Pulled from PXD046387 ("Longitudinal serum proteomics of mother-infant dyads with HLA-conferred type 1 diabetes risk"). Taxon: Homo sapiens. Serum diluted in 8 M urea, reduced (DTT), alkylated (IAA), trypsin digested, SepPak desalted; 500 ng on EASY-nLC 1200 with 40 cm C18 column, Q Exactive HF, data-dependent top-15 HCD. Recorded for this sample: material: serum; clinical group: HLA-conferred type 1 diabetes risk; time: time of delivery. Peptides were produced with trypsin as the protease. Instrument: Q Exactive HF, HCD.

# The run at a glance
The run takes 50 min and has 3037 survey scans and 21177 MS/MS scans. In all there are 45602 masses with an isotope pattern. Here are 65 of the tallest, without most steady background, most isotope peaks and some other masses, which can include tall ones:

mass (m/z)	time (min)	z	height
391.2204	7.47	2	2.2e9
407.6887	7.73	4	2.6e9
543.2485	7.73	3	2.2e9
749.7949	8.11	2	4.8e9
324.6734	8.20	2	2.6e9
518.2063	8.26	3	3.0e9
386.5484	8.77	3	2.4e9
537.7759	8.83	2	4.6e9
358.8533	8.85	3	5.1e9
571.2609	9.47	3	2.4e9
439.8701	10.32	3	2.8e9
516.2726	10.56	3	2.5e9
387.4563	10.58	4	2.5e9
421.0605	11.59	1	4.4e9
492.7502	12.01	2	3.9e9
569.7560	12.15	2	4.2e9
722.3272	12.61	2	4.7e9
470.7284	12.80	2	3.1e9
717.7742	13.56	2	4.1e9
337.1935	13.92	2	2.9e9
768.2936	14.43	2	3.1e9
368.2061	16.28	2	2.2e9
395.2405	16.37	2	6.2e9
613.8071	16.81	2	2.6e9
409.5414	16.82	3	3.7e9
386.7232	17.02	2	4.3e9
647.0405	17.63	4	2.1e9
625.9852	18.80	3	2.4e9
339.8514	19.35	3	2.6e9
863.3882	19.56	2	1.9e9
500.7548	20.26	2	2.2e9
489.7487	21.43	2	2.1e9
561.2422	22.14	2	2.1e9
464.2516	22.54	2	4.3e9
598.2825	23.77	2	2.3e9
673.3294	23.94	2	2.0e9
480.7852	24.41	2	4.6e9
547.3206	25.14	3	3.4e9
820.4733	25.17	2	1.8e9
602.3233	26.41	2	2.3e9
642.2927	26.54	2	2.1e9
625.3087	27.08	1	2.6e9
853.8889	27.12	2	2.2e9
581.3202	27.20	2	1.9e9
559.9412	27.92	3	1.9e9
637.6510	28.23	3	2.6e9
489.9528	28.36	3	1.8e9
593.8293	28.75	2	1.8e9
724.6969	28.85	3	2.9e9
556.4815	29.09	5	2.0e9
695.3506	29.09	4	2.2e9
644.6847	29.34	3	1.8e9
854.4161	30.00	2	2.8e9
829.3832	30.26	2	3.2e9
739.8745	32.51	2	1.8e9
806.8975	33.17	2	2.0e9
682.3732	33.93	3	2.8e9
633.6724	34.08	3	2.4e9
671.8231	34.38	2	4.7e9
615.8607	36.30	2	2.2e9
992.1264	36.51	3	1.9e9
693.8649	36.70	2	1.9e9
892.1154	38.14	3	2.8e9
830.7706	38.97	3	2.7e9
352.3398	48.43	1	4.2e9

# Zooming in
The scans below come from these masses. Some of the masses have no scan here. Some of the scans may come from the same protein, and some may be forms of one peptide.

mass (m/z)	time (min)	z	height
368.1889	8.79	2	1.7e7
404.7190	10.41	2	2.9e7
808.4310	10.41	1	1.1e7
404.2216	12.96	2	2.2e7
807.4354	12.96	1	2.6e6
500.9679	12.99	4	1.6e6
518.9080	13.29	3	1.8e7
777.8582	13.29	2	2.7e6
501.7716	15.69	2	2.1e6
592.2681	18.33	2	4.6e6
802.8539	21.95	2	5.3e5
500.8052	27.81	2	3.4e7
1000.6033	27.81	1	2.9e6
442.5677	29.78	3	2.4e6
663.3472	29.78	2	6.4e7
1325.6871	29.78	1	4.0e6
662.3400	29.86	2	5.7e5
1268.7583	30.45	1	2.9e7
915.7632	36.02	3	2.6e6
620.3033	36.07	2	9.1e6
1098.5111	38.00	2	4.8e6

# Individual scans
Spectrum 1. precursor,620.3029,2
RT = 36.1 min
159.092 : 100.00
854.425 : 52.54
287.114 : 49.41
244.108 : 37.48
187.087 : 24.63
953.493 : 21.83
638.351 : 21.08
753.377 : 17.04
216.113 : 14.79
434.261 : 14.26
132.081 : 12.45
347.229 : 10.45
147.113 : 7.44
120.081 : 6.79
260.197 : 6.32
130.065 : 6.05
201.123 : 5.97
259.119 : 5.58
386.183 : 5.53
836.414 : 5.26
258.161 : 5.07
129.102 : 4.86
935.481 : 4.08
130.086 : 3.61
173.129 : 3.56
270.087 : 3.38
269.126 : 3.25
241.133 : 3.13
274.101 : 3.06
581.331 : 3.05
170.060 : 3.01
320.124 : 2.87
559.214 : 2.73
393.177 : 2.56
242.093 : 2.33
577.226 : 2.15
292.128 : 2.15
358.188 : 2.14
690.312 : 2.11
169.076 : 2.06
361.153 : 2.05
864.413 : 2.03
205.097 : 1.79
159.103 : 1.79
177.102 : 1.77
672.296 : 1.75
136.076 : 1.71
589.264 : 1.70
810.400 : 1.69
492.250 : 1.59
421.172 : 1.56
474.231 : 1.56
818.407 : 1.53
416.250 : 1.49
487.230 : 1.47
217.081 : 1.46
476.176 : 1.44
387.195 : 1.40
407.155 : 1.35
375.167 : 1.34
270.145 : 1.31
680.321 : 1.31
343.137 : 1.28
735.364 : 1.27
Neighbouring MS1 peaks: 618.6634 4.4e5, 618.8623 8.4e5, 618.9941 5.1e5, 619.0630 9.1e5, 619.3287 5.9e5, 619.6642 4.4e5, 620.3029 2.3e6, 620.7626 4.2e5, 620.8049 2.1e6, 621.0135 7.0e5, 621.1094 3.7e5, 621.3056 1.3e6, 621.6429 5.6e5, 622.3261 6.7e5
Fragment ions: 147.113: y1 | 260.197: y2 | 347.229: y3 | 434.261: y4 | 581.331: y5 | 638.351: y6 | 753.377: y7 | 854.425: y8 | 953.493: y9 | 287.114: b2 | 386.183: b3 | 487.230: b4 | 129.102: y1-H2O | 130.086: y1-NH3 | 416.250: y4-H2O | 735.364: y7-H2O | 836.414: y8-H2O | 935.481: y9-H2O | 259.119: a2 | 358.188: a3 | 173.129: internal-VT-CO | 177.102: internal-GF-CO | 201.123: internal-VT | 205.097: internal-GF | 217.081: internal-TD | 292.128: internal-GFS | 320.124: internal-DGF | 407.155: internal-DGFS | 421.172: internal-TDGF | 120.081: immonium F | 159.092: immonium W
Possible sequences:
1. [Carbamyl]-GWVTDGFSSLK	leaning
Protein: Apolipoprotein C-III (APOC3, P02656), if the peptide is right

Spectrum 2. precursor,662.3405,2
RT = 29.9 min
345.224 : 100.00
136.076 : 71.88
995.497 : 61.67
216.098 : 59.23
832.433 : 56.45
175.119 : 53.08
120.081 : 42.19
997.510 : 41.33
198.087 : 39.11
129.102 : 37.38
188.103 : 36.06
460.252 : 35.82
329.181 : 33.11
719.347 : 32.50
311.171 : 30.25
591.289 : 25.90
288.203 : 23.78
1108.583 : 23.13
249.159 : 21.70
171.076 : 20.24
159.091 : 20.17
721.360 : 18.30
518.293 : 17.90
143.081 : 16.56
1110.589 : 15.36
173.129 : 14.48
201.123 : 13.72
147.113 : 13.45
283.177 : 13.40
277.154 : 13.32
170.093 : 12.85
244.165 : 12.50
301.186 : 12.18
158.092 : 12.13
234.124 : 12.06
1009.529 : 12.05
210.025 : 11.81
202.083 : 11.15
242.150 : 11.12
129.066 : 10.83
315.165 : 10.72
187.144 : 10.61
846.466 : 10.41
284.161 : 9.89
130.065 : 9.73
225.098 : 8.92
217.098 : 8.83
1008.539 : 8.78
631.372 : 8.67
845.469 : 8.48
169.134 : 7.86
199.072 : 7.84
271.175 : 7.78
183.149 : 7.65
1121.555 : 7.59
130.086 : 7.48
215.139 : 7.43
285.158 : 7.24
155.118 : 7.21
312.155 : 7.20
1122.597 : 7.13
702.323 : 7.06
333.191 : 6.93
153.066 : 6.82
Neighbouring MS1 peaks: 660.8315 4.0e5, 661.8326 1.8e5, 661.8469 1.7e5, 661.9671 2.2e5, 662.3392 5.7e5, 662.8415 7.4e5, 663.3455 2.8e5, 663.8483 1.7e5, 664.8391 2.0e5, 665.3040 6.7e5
Fragment ions: 175.119: y1 | 288.203: y2 | 591.289: y5 | 719.347: y6 | 832.433: y7 | 995.497: y8 | 1108.583: y9 | 216.098: b2 | 329.181: b3 | 158.092: y1-NH3 | 271.175: y2-NH3 | 702.323: y6-NH3 | 198.087: b2-H2O | 199.072: b2-NH3 | 311.171: b3-H2O | 312.155: b3-NH3 | 188.103: a2 | 301.186: a3 | 173.129: internal-SL-CO | 187.144: internal-TL-CO | 201.123: internal-SL | 215.139: internal-TL | 242.150: internal-LQ | 249.159: internal-LY-CO | 277.154: internal-LY | 136.076: immonium Y
Possible sequences:
1. NTLYLQM[Oxidation]S[Dehydrated]SLR	tentative
2. NTLYLQM[Oxidation]SS[Dehydrated]LR	tentative
These differ only in where the modification sits.
Protein: Immunoglobulin heavy variable 3-64D (IGHV3-64D, A0A0J9YX35)

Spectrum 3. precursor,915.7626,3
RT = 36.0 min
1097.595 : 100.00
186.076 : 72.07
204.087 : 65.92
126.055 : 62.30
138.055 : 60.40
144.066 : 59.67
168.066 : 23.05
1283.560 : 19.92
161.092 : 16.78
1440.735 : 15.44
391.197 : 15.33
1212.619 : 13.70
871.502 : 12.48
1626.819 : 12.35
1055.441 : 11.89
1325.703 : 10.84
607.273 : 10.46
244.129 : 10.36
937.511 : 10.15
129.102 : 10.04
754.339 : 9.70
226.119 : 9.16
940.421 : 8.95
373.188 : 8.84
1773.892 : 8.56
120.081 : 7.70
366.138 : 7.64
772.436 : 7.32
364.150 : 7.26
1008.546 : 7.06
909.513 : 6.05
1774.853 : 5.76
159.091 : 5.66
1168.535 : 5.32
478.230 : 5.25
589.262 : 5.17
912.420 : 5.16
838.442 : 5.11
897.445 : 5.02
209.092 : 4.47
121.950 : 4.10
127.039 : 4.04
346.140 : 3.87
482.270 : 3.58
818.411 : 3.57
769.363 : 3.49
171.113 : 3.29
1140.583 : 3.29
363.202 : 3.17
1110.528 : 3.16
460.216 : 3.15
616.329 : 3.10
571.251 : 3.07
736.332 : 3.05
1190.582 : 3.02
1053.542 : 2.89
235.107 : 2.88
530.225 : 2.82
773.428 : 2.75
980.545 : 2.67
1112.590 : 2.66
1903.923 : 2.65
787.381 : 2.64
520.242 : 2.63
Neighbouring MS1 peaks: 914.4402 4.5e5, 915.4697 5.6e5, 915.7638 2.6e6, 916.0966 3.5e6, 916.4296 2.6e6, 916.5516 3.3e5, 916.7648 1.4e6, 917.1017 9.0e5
Fragment ions: 161.092: y2 | 616.329: y7 | 772.436: y8 | 871.502: y9 | 1097.595: y11 | 1212.619: y12 | 1325.703: y13 | 1440.735: y14 | 1626.819: y15 | 1773.892: y16 | 244.129: b2 | 391.197: b3 | 478.230: b4 | 607.273: b5 | 754.339: b6 | 940.421: b7 | 1055.441: b8 | 1168.535: b9 | 1283.560: b10 | 1110.528: b19++ | 226.119: b2-H2O | 373.188: b3-H2O | 460.216: b4-H2O | 589.262: b5-H2O | 736.332: b6-H2O | 363.202: a3 | 912.420: a7 | 138.055: oxonium HexNAc fragment | 144.066: oxonium HexNAc fragment | 168.066: oxonium HexNAc-2H2O | 186.076: oxonium HexNAc-H2O | 204.087: oxonium HexNAc | 366.138: oxonium HexHexNAc | 1190.582: Y0++ | 171.113: internal-AV | 235.107: internal-FS | 346.140: internal-FSE-H2O | 364.150: internal-FSE | 482.270: internal-PEVR | 530.225: internal-WDLD | 120.081: immonium F | 159.091: immonium W
Possible sequences:
1. DKFSEFWDLDPEVRPTSAVAA and O-linked sugar of composition HexNAc1Hex1 (+365.132 Da), position not fixed by the fragments	fairly confident
Protein: Apolipoprotein C-III (APOC3, P02656)

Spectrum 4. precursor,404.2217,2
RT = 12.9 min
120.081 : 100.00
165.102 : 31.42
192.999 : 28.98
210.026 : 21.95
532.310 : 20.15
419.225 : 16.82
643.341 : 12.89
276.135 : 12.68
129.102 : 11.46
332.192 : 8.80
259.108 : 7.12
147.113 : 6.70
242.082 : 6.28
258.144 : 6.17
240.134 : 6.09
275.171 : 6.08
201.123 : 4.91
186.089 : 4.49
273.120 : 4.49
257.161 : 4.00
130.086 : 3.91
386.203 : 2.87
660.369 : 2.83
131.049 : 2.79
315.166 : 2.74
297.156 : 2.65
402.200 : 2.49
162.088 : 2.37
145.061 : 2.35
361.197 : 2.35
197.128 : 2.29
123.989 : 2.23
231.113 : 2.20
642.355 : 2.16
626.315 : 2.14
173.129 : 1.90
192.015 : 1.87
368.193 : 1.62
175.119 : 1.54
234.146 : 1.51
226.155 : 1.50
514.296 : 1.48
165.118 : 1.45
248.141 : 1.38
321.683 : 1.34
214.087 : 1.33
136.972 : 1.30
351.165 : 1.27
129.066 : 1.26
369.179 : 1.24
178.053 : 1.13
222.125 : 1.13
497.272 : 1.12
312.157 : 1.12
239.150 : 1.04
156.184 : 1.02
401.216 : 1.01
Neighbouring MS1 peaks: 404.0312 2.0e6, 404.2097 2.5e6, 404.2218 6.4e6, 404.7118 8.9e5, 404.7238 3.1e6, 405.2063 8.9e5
Fragment ions: 147.113: y1 | 275.171: y2 | 332.192: y3 | 419.225: y4 | 532.310: y5 | 660.369: y6 | 276.135: b2 | 129.102: y1-H2O | 130.086: y1-NH3 | 257.161: y2-H2O | 258.144: y2-NH3 | 315.166: y3-NH3 | 401.216: y4-H2O | 402.200: y4-NH3 | 514.296: y5-H2O | 642.355: y6-H2O | 643.341: y6-NH3 | 321.683: y6-H2O++ | 259.108: b2-NH3 | 248.141: a2 | 145.061: internal-SG | 173.129: internal-LS-CO | 186.089: internal-GQ | 201.123: internal-LS | 273.120: internal-SGQ | 386.203: internal-QLSG | 120.081: immonium F
Possible sequences:
1. FQLSGQK	confident
Protein: Pregnancy-specific beta-1-glycoprotein 7 (PSG7, Q13046) (or a close relative)

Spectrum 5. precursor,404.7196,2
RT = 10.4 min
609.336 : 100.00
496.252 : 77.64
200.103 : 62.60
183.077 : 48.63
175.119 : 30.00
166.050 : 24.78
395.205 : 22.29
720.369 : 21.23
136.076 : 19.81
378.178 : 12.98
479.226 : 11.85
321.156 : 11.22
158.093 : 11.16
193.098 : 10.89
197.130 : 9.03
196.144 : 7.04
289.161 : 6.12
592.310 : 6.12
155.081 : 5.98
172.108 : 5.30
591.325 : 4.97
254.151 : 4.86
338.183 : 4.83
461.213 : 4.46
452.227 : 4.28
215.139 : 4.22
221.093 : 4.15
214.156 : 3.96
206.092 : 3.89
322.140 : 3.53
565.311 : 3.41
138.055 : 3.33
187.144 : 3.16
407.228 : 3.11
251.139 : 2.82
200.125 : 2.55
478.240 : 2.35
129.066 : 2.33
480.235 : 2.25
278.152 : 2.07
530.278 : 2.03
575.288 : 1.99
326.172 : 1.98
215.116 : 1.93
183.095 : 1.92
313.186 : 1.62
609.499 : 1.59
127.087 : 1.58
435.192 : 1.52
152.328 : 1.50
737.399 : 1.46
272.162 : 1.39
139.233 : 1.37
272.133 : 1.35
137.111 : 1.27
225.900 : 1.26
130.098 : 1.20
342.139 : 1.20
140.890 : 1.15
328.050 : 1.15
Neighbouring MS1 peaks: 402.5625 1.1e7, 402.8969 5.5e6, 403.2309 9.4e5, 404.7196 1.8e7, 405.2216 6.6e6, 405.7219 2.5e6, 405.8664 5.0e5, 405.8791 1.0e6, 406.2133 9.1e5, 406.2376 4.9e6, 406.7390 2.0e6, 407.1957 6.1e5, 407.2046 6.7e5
Fragment ions: 175.119: y1 | 338.183: y2 | 395.205: y3 | 496.252: y4 | 609.336: y5 | 737.399: y6 | 200.103: b2 | 313.186: b3 | 158.093: y1-NH3 | 321.156: y2-NH3 | 378.178: y3-NH3 | 478.240: y4-H2O | 479.226: y4-NH3 | 591.325: y5-H2O | 592.310: y5-NH3 | 720.369: y6-NH3 | 183.077: b2-NH3 | 172.108: a2 | 187.144: internal-IT-CO | 193.098: internal-GY-CO | 197.130: internal-IT-H2O | 215.139: internal-IT | 221.093: internal-GY | 254.151: internal-ITG-H2O | 272.162: internal-ITG | 322.140: internal-TGY | 136.076: immonium Y
Possible sequences:
1. AQITGYR	confident
Protein: Fibronectin (FN1, P02751)

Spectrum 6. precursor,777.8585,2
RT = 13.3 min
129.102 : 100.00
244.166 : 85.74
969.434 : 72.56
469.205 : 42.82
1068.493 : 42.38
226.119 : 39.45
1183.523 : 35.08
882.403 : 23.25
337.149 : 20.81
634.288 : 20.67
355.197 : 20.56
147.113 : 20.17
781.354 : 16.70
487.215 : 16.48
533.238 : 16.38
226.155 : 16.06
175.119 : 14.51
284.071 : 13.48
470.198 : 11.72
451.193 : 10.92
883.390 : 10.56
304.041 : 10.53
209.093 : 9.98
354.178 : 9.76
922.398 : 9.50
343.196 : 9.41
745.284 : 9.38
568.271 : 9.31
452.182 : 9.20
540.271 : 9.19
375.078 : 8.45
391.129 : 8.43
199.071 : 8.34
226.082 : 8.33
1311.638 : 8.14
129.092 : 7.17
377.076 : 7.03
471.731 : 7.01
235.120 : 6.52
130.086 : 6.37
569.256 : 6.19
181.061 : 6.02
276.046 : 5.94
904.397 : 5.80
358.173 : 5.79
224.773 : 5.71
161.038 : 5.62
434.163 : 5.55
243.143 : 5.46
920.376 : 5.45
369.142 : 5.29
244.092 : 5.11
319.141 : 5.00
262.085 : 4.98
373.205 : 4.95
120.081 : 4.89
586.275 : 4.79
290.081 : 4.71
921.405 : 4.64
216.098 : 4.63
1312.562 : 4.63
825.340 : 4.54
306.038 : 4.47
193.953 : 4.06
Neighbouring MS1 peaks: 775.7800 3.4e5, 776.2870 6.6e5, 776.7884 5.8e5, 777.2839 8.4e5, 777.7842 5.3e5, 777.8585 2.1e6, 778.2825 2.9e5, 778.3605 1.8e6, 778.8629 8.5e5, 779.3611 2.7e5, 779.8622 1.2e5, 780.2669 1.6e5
Fragment ions: 147.113: y1 | 244.166: y2 | 373.205: y3 | 533.238: y4 | 634.288: y5 | 781.354: y6 | 882.403: y7 | 969.434: y8 | 1068.493: y9 | 1183.523: y10 | 1311.638: y11 | 244.092: b2 | 487.215: b4 | 586.275: b5 | 129.102: y1-H2O | 130.086: y1-NH3 | 226.155: y2-H2O | 355.197: y3-H2O | 226.082: b2-H2O | 354.178: b3-H2O | 469.205: b4-H2O | 568.271: b5-H2O | 569.256: b5-NH3 | 904.397: b8-NH3 | 216.098: a2 | 243.143: internal-NK | 262.085: internal-TC[Carbamidomethyl] | 290.081: internal-C[Carbamidomethyl]E | 343.196: internal-KDV | 358.173: internal-NKD | 391.129: internal-TC[Carbamidomethyl]E | 120.081: immonium F
Possible sequences:
1. ENKDVSTFTC[Carbamidomethyl]EPK	confident
Protein: Pregnancy-specific beta-1-glycoprotein 7 (PSG7, Q13046)

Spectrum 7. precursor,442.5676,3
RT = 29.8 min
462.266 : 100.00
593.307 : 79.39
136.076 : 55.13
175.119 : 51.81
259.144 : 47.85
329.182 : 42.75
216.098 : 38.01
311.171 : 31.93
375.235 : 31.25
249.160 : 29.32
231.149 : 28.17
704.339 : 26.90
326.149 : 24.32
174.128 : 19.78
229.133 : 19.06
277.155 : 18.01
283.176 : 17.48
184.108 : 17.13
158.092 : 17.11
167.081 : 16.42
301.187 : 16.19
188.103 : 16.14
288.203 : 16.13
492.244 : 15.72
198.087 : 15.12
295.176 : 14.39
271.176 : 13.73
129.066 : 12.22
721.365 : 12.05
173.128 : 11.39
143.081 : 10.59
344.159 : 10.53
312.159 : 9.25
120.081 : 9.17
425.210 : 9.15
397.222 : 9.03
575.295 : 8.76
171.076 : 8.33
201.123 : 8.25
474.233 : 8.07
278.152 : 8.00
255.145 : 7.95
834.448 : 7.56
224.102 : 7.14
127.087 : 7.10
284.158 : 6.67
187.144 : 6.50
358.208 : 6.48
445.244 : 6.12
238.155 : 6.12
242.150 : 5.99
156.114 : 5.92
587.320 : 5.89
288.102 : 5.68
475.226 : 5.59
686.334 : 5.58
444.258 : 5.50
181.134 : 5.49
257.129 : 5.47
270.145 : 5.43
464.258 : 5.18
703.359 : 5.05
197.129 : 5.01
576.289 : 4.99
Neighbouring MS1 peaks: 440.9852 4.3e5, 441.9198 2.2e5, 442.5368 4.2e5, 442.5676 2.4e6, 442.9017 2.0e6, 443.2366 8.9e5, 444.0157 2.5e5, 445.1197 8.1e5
Fragment ions: 175.119: y1 | 288.203: y2 | 375.235: y3 | 462.266: y4 | 593.307: y5 | 721.365: y6 | 834.448: y7 | 216.098: b2 | 329.182: b3 | 492.244: b4 | 158.092: y1-NH3 | 271.176: y2-NH3 | 358.208: y3-NH3 | 444.258: y4-H2O | 445.244: y4-NH3 | 575.295: y5-H2O | 703.359: y6-H2O | 704.339: y6-NH3 | 198.087: b2-H2O | 311.171: b3-H2O | 312.159: b3-NH3 | 474.233: b4-H2O | 587.320: b5-H2O | 188.103: a2 | 301.187: a3 | 173.128: internal-SL-CO | 201.123: internal-SL | 242.150: internal-LQ | 249.160: internal-LY-CO | 277.155: internal-LY | 136.076: immonium Y
Possible sequences:
1. NTLYLQMSSLR	confident
Protein: Immunoglobulin heavy variable 3-64D (IGHV3-64D, A0A0J9YX35)

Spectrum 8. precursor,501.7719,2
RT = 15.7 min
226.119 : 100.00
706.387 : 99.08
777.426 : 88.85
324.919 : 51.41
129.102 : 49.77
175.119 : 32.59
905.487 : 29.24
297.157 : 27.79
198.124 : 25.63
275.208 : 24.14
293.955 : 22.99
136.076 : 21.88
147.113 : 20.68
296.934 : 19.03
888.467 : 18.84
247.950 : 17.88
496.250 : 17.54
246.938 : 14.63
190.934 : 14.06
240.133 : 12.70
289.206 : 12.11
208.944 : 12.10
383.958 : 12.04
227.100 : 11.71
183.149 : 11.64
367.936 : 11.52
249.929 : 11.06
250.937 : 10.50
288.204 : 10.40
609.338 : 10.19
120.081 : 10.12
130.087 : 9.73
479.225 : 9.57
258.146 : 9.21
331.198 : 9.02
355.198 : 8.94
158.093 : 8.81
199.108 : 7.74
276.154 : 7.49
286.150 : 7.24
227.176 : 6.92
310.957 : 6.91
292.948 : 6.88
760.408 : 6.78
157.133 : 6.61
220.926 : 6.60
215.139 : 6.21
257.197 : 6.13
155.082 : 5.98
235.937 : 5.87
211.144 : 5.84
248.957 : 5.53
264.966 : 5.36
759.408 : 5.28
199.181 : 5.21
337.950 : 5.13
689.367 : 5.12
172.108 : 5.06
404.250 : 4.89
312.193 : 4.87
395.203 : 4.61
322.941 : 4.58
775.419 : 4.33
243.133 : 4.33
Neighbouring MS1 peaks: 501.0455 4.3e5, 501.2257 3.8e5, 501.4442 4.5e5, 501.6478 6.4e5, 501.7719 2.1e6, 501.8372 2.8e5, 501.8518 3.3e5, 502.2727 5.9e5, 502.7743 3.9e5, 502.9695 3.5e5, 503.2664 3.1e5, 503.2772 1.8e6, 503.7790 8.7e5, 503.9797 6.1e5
Fragment ions: 175.119: y1 | 395.203: y3 | 496.250: y4 | 609.338: y5 | 706.387: y6 | 777.426: y7 | 905.487: y8 | 226.119: b2 | 297.157: b3 | 158.093: y1-NH3 | 479.225: y4-NH3 | 689.367: y6-NH3 | 759.408: y7-H2O | 888.467: y8-NH3 | 198.124: a2 | 183.149: internal-PI-CO | 211.144: internal-PI | 215.139: internal-IT | 312.193: internal-PIT | 136.076: immonium Y
Possible sequences:
1. PQAPITGYR	confident
Protein: Fibronectin (FN1, P02751)

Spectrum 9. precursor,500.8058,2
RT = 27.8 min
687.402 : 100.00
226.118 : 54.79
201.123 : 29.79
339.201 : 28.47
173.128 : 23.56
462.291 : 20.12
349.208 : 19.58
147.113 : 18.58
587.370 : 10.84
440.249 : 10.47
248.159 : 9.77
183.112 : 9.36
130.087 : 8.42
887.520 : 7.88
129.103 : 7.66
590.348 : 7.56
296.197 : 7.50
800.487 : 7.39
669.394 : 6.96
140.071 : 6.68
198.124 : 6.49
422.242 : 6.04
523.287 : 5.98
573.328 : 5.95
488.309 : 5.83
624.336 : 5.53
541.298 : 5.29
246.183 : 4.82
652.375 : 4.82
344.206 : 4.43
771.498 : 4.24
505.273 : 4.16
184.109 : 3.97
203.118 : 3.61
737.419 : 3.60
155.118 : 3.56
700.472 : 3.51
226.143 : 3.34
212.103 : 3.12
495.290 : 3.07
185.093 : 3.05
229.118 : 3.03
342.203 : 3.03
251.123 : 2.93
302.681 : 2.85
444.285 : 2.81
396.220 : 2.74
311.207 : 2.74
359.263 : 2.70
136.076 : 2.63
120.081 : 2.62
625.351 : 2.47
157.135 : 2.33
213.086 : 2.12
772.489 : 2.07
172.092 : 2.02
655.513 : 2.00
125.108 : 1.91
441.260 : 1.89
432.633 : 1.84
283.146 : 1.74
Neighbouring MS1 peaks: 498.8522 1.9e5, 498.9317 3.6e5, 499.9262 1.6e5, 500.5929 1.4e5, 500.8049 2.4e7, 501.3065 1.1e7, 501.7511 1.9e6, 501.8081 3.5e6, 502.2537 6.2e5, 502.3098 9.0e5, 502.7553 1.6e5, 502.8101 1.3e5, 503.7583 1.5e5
Fragment ions: 147.113: y1 | 248.159: y2 | 349.208: y3 | 462.291: y4 | 590.348: y5 | 687.402: y6 | 344.206: y6++ | 800.487: y7 | 887.520: y8 | 201.123: b2 | 129.103: y1-H2O | 130.087: y1-NH3 | 444.285: y4-H2O | 573.328: y5-NH3 | 669.394: y6-H2O | 183.112: b2-H2O | 296.197: b3-H2O | 173.128: a2 | 198.124: internal-PQ-CO | 226.118: internal-PQ | 339.201: internal-IPQ | 440.249: internal-PQIT | 541.298: internal-PQITT
Possible sequences:
1. LSIPQITTK	confident
Protein: Pregnancy-specific beta-1-glycoprotein 7 (PSG7, Q13046) (or a close relative)

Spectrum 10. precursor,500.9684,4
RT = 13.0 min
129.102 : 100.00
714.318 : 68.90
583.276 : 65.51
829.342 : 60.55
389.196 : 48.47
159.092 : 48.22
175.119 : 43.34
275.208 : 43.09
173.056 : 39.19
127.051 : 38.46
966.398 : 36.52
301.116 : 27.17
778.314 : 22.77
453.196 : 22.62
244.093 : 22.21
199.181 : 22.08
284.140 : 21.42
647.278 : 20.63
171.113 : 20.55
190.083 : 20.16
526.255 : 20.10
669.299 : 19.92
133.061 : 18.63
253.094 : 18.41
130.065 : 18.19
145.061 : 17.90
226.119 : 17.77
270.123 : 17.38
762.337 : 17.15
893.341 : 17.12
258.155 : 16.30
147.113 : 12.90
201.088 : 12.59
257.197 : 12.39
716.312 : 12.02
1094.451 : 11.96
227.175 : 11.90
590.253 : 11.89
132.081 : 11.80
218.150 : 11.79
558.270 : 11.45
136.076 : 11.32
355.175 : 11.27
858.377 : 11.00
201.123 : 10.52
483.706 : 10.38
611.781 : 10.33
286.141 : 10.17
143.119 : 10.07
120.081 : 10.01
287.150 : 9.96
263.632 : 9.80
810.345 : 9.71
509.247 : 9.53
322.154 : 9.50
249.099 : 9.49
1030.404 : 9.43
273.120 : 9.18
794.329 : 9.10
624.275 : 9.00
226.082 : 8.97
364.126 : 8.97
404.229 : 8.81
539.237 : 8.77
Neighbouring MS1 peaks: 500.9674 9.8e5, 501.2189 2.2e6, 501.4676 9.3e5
Fragment ions: 175.119: y1 | 322.154: y2 | 453.196: y3 | 590.253: y4 | 647.278: y5 | 778.314: y6 | 893.341: y7 | 1030.404: y8 | 794.329: y12++ | 171.113: b2 | 286.141: b3 | 258.155: y2-CH4SO | 389.196: y3-CH4SO | 526.255: y4-CH4SO | 583.276: y5-CH4SO | 714.318: y6-CH4SO | 829.342: y7-CH4SO | 966.398: y8-CH4SO | 762.337: y12-CH4SO++ | 143.119: a2 | 159.092: immonium W
Possible sequences:
1. IGDQWDKQHDMGHMM[Oxidation]R	fairly confident
2. IGDQWDKQHDMGHM[Oxidation]MR	doubtful
These differ only in where the modification sits.
Protein: Fibronectin (FN1, P02751)

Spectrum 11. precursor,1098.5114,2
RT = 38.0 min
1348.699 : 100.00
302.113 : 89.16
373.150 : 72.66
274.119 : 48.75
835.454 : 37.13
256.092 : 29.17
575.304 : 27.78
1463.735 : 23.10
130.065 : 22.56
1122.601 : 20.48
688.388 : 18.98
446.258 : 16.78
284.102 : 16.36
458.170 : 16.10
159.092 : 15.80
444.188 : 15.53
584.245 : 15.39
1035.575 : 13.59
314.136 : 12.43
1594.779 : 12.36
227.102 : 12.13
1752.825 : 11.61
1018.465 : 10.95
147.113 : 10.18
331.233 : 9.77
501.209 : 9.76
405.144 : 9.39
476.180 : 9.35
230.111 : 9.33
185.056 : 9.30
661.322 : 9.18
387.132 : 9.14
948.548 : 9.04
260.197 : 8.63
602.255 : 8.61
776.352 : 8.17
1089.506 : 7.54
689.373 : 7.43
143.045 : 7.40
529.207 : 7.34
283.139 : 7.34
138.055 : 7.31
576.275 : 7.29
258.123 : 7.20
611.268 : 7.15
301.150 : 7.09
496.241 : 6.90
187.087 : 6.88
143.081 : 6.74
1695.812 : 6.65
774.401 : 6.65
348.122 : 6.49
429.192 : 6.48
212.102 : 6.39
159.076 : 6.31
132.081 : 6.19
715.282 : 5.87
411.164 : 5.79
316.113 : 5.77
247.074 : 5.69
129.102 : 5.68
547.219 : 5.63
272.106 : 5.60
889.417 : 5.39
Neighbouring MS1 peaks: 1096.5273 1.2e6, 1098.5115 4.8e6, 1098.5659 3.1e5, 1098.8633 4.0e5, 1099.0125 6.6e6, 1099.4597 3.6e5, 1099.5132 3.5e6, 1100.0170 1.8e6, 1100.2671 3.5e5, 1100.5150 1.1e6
Fragment ions: 147.113: y1 | 260.197: y2 | 331.233: y3 | 446.258: y4 | 575.304: y5 | 688.388: y6 | 835.454: y7 | 948.548: y8 | 1035.575: y9 | 1122.601: y10 | 1348.699: y12 | 1463.735: y13 | 1594.779: y14 | 1695.812: y15 | 1752.825: y16 | 302.113: b2 | 373.150: b3 | 444.188: b4 | 501.209: b5 | 602.255: b6 | 129.102: y1-H2O | 284.102: b2-H2O | 584.245: b6-H2O | 715.282: b7-H2O | 274.119: a2 | 1089.506: precursor-H2O++ | 143.081: internal-AA | 159.076: internal-GT | 212.102: internal-AGT-H2O | 227.102: internal-PE | 230.111: internal-AGT | 247.074: internal-MD | 258.123: internal-WA | 301.150: internal-AAGT | 314.136: internal-PES | 316.113: internal-EDA | 348.122: internal-TMD | 405.144: internal-GTMD | 661.322: internal-PESSIF | 159.092: immonium W
Possible sequences:
1. DWAAGTMDPESSIFIEDAIK	confident
Protein: Apolipoprotein L1 (APOL1, O14791)

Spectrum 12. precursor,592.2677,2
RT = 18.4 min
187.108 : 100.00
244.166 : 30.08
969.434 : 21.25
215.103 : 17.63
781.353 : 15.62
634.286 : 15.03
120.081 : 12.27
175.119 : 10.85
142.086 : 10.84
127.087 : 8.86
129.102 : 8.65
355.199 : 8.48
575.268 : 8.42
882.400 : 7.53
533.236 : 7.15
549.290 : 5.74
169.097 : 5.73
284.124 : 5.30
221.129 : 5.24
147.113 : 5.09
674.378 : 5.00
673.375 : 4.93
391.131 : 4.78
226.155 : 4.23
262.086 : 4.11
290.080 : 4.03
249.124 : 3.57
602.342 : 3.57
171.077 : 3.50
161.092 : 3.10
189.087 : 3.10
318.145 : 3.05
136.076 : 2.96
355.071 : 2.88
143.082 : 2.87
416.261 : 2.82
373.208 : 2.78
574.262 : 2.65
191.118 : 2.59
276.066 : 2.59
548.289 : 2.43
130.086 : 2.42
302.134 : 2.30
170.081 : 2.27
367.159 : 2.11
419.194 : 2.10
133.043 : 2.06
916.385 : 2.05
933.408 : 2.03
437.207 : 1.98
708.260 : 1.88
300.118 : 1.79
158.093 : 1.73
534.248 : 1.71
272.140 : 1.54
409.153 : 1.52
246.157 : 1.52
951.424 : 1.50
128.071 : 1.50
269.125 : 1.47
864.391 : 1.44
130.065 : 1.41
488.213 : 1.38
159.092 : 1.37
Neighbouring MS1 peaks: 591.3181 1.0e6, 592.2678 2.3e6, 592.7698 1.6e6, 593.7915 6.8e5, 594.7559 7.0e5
Against scan 6, the neutral mass is about 371.18 Da lighter. The peaks in common include that scan's y1, y2, y3, y4, y5, y6, y7 and y8.
Fragment ions: 147.113: y1 | 244.166: y2 | 373.208: y3 | 533.236: y4 | 634.286: y5 | 781.353: y6 | 882.400: y7 | 969.434: y8 | 215.103: b2 | 302.134: b3 | 129.102: y1-H2O | 130.086: y1-NH3 | 226.155: y2-H2O | 355.199: y3-H2O | 864.391: y7-H2O | 951.424: y8-H2O | 284.124: b3-H2O | 187.108: a2 | 161.092: internal-ST-CO | 171.077: internal-ST-H2O | 189.087: internal-ST | 221.129: internal-TF-CO | 249.124: internal-TF | 262.086: internal-TC[Carbamidomethyl] | 290.080: internal-C[Carbamidomethyl]E | 409.153: internal-FTC[Carbamidomethyl] | 120.081: immonium F | 133.043: immonium C(cam)
Possible sequences:
1. DVSTFTC[Carbamidomethyl]EPK	confident
Protein: Pregnancy-specific beta-1-glycoprotein 7 (PSG7, Q13046)

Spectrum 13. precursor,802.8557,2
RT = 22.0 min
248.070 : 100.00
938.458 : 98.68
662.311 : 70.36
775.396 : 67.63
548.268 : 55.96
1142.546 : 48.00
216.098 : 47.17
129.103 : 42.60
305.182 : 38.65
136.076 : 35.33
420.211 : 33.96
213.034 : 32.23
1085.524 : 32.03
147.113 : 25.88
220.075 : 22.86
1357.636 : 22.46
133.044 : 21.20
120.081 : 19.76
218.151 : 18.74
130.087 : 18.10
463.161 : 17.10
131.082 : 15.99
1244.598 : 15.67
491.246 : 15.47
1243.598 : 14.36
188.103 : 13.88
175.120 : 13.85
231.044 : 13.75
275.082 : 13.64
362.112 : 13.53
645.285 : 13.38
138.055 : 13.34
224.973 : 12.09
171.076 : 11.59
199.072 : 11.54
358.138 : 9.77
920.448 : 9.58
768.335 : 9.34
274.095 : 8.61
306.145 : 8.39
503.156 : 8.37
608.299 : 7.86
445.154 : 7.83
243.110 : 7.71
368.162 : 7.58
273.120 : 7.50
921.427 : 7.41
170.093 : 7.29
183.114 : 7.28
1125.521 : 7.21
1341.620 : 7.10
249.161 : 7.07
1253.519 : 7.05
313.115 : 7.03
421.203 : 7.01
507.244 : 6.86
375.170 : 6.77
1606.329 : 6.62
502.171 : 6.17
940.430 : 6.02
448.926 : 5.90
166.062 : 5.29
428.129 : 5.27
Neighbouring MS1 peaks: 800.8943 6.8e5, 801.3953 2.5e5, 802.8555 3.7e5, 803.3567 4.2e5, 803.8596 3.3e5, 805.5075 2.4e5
Fragment ions: 147.113: y1 | 218.151: y2 | 305.182: y3 | 420.211: y4 | 491.246: y5 | 548.268: y6 | 662.311: y7 | 775.396: y8 | 938.458: y9 | 1085.524: y10 | 1142.546: y11 | 1243.598: y12 | 1357.636: y13 | 248.070: b2 | 362.112: b3 | 463.161: b4 | 129.103: y1-H2O | 130.087: y1-NH3 | 645.285: y7-NH3 | 920.448: y9-H2O | 921.427: y9-NH3 | 1125.521: y11-NH3 | 445.154: b4-H2O | 502.171: b5-H2O | 503.156: b5-NH3 | 220.075: a2 | 188.103: internal-NT-CO | 216.098: internal-NT | 243.110: internal-NGA | 273.120: internal-NTG | 275.082: internal-C[Carbamidomethyl]N | 306.145: internal-TGF | 358.138: internal-NGAD | 368.162: internal-GFY | 120.081: immonium F | 133.044: immonium C(cam) | 136.076: immonium Y | 1244.598: y12 isotope
Possible sequences:
1. SC[Carbamidomethyl]NTGFYLNGADSAK	confident
Protein: Beta-2-glycoprotein 1 (APOH, P02749)

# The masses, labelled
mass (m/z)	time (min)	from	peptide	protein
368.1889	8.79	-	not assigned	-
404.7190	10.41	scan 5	AQITGYR	FN1
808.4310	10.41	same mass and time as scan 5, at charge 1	AQITGYR	FN1
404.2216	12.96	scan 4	FQLSGQK	PSG7 (or a close relative)
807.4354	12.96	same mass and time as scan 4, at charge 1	FQLSGQK	PSG7 (or a close relative)
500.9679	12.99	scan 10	IGDQWDKQHDMGHMM[Oxidation]R (site uncertain)	FN1
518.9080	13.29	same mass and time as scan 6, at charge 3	ENKDVSTFTC[Carbamidomethyl]EPK	PSG7
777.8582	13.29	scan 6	ENKDVSTFTC[Carbamidomethyl]EPK	PSG7
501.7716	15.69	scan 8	PQAPITGYR	FN1
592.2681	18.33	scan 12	DVSTFTC[Carbamidomethyl]EPK	PSG7
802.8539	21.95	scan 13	SC[Carbamidomethyl]NTGFYLNGADSAK	APOH
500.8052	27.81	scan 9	LSIPQITTK	PSG7 (or a close relative)
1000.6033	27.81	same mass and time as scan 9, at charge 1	LSIPQITTK	PSG7 (or a close relative)
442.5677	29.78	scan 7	NTLYLQMSSLR	IGHV3-64D
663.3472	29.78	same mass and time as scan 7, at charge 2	NTLYLQMSSLR	IGHV3-64D
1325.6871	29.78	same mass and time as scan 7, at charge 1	NTLYLQMSSLR	IGHV3-64D
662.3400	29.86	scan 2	NTLYLQM[Oxidation]S[Dehydrated]SLR (site uncertain)	IGHV3-64D
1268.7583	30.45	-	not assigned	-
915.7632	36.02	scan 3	DKFSEFWDLDPEVRPTSAVAA with O-linked sugar of composition HexNAc1Hex1 (+365.132 Da); the site is not settled	APOC3
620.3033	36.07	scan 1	[Carbamyl]-GWVTDGFSSLK (uncertain)	APOC3, if the peptide is right
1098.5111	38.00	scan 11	DWAAGTMDPESSIFIEDAIK	APOL1

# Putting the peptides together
- Scans 4, 6, 9 and 12: 4 peptides of Pregnancy-specific beta-1-glycoprotein 7 (PSG7, Q13046). These scans cover residues 253-265 and 372-387 of its 419 residues. 2 of the peptides could also come from a close relative.
- Scans 5, 8 and 10: 3 peptides of Fibronectin (FN1, P02751). These scans cover residues 480-495, 834-842 and 1022-1028 of its 2477 residues.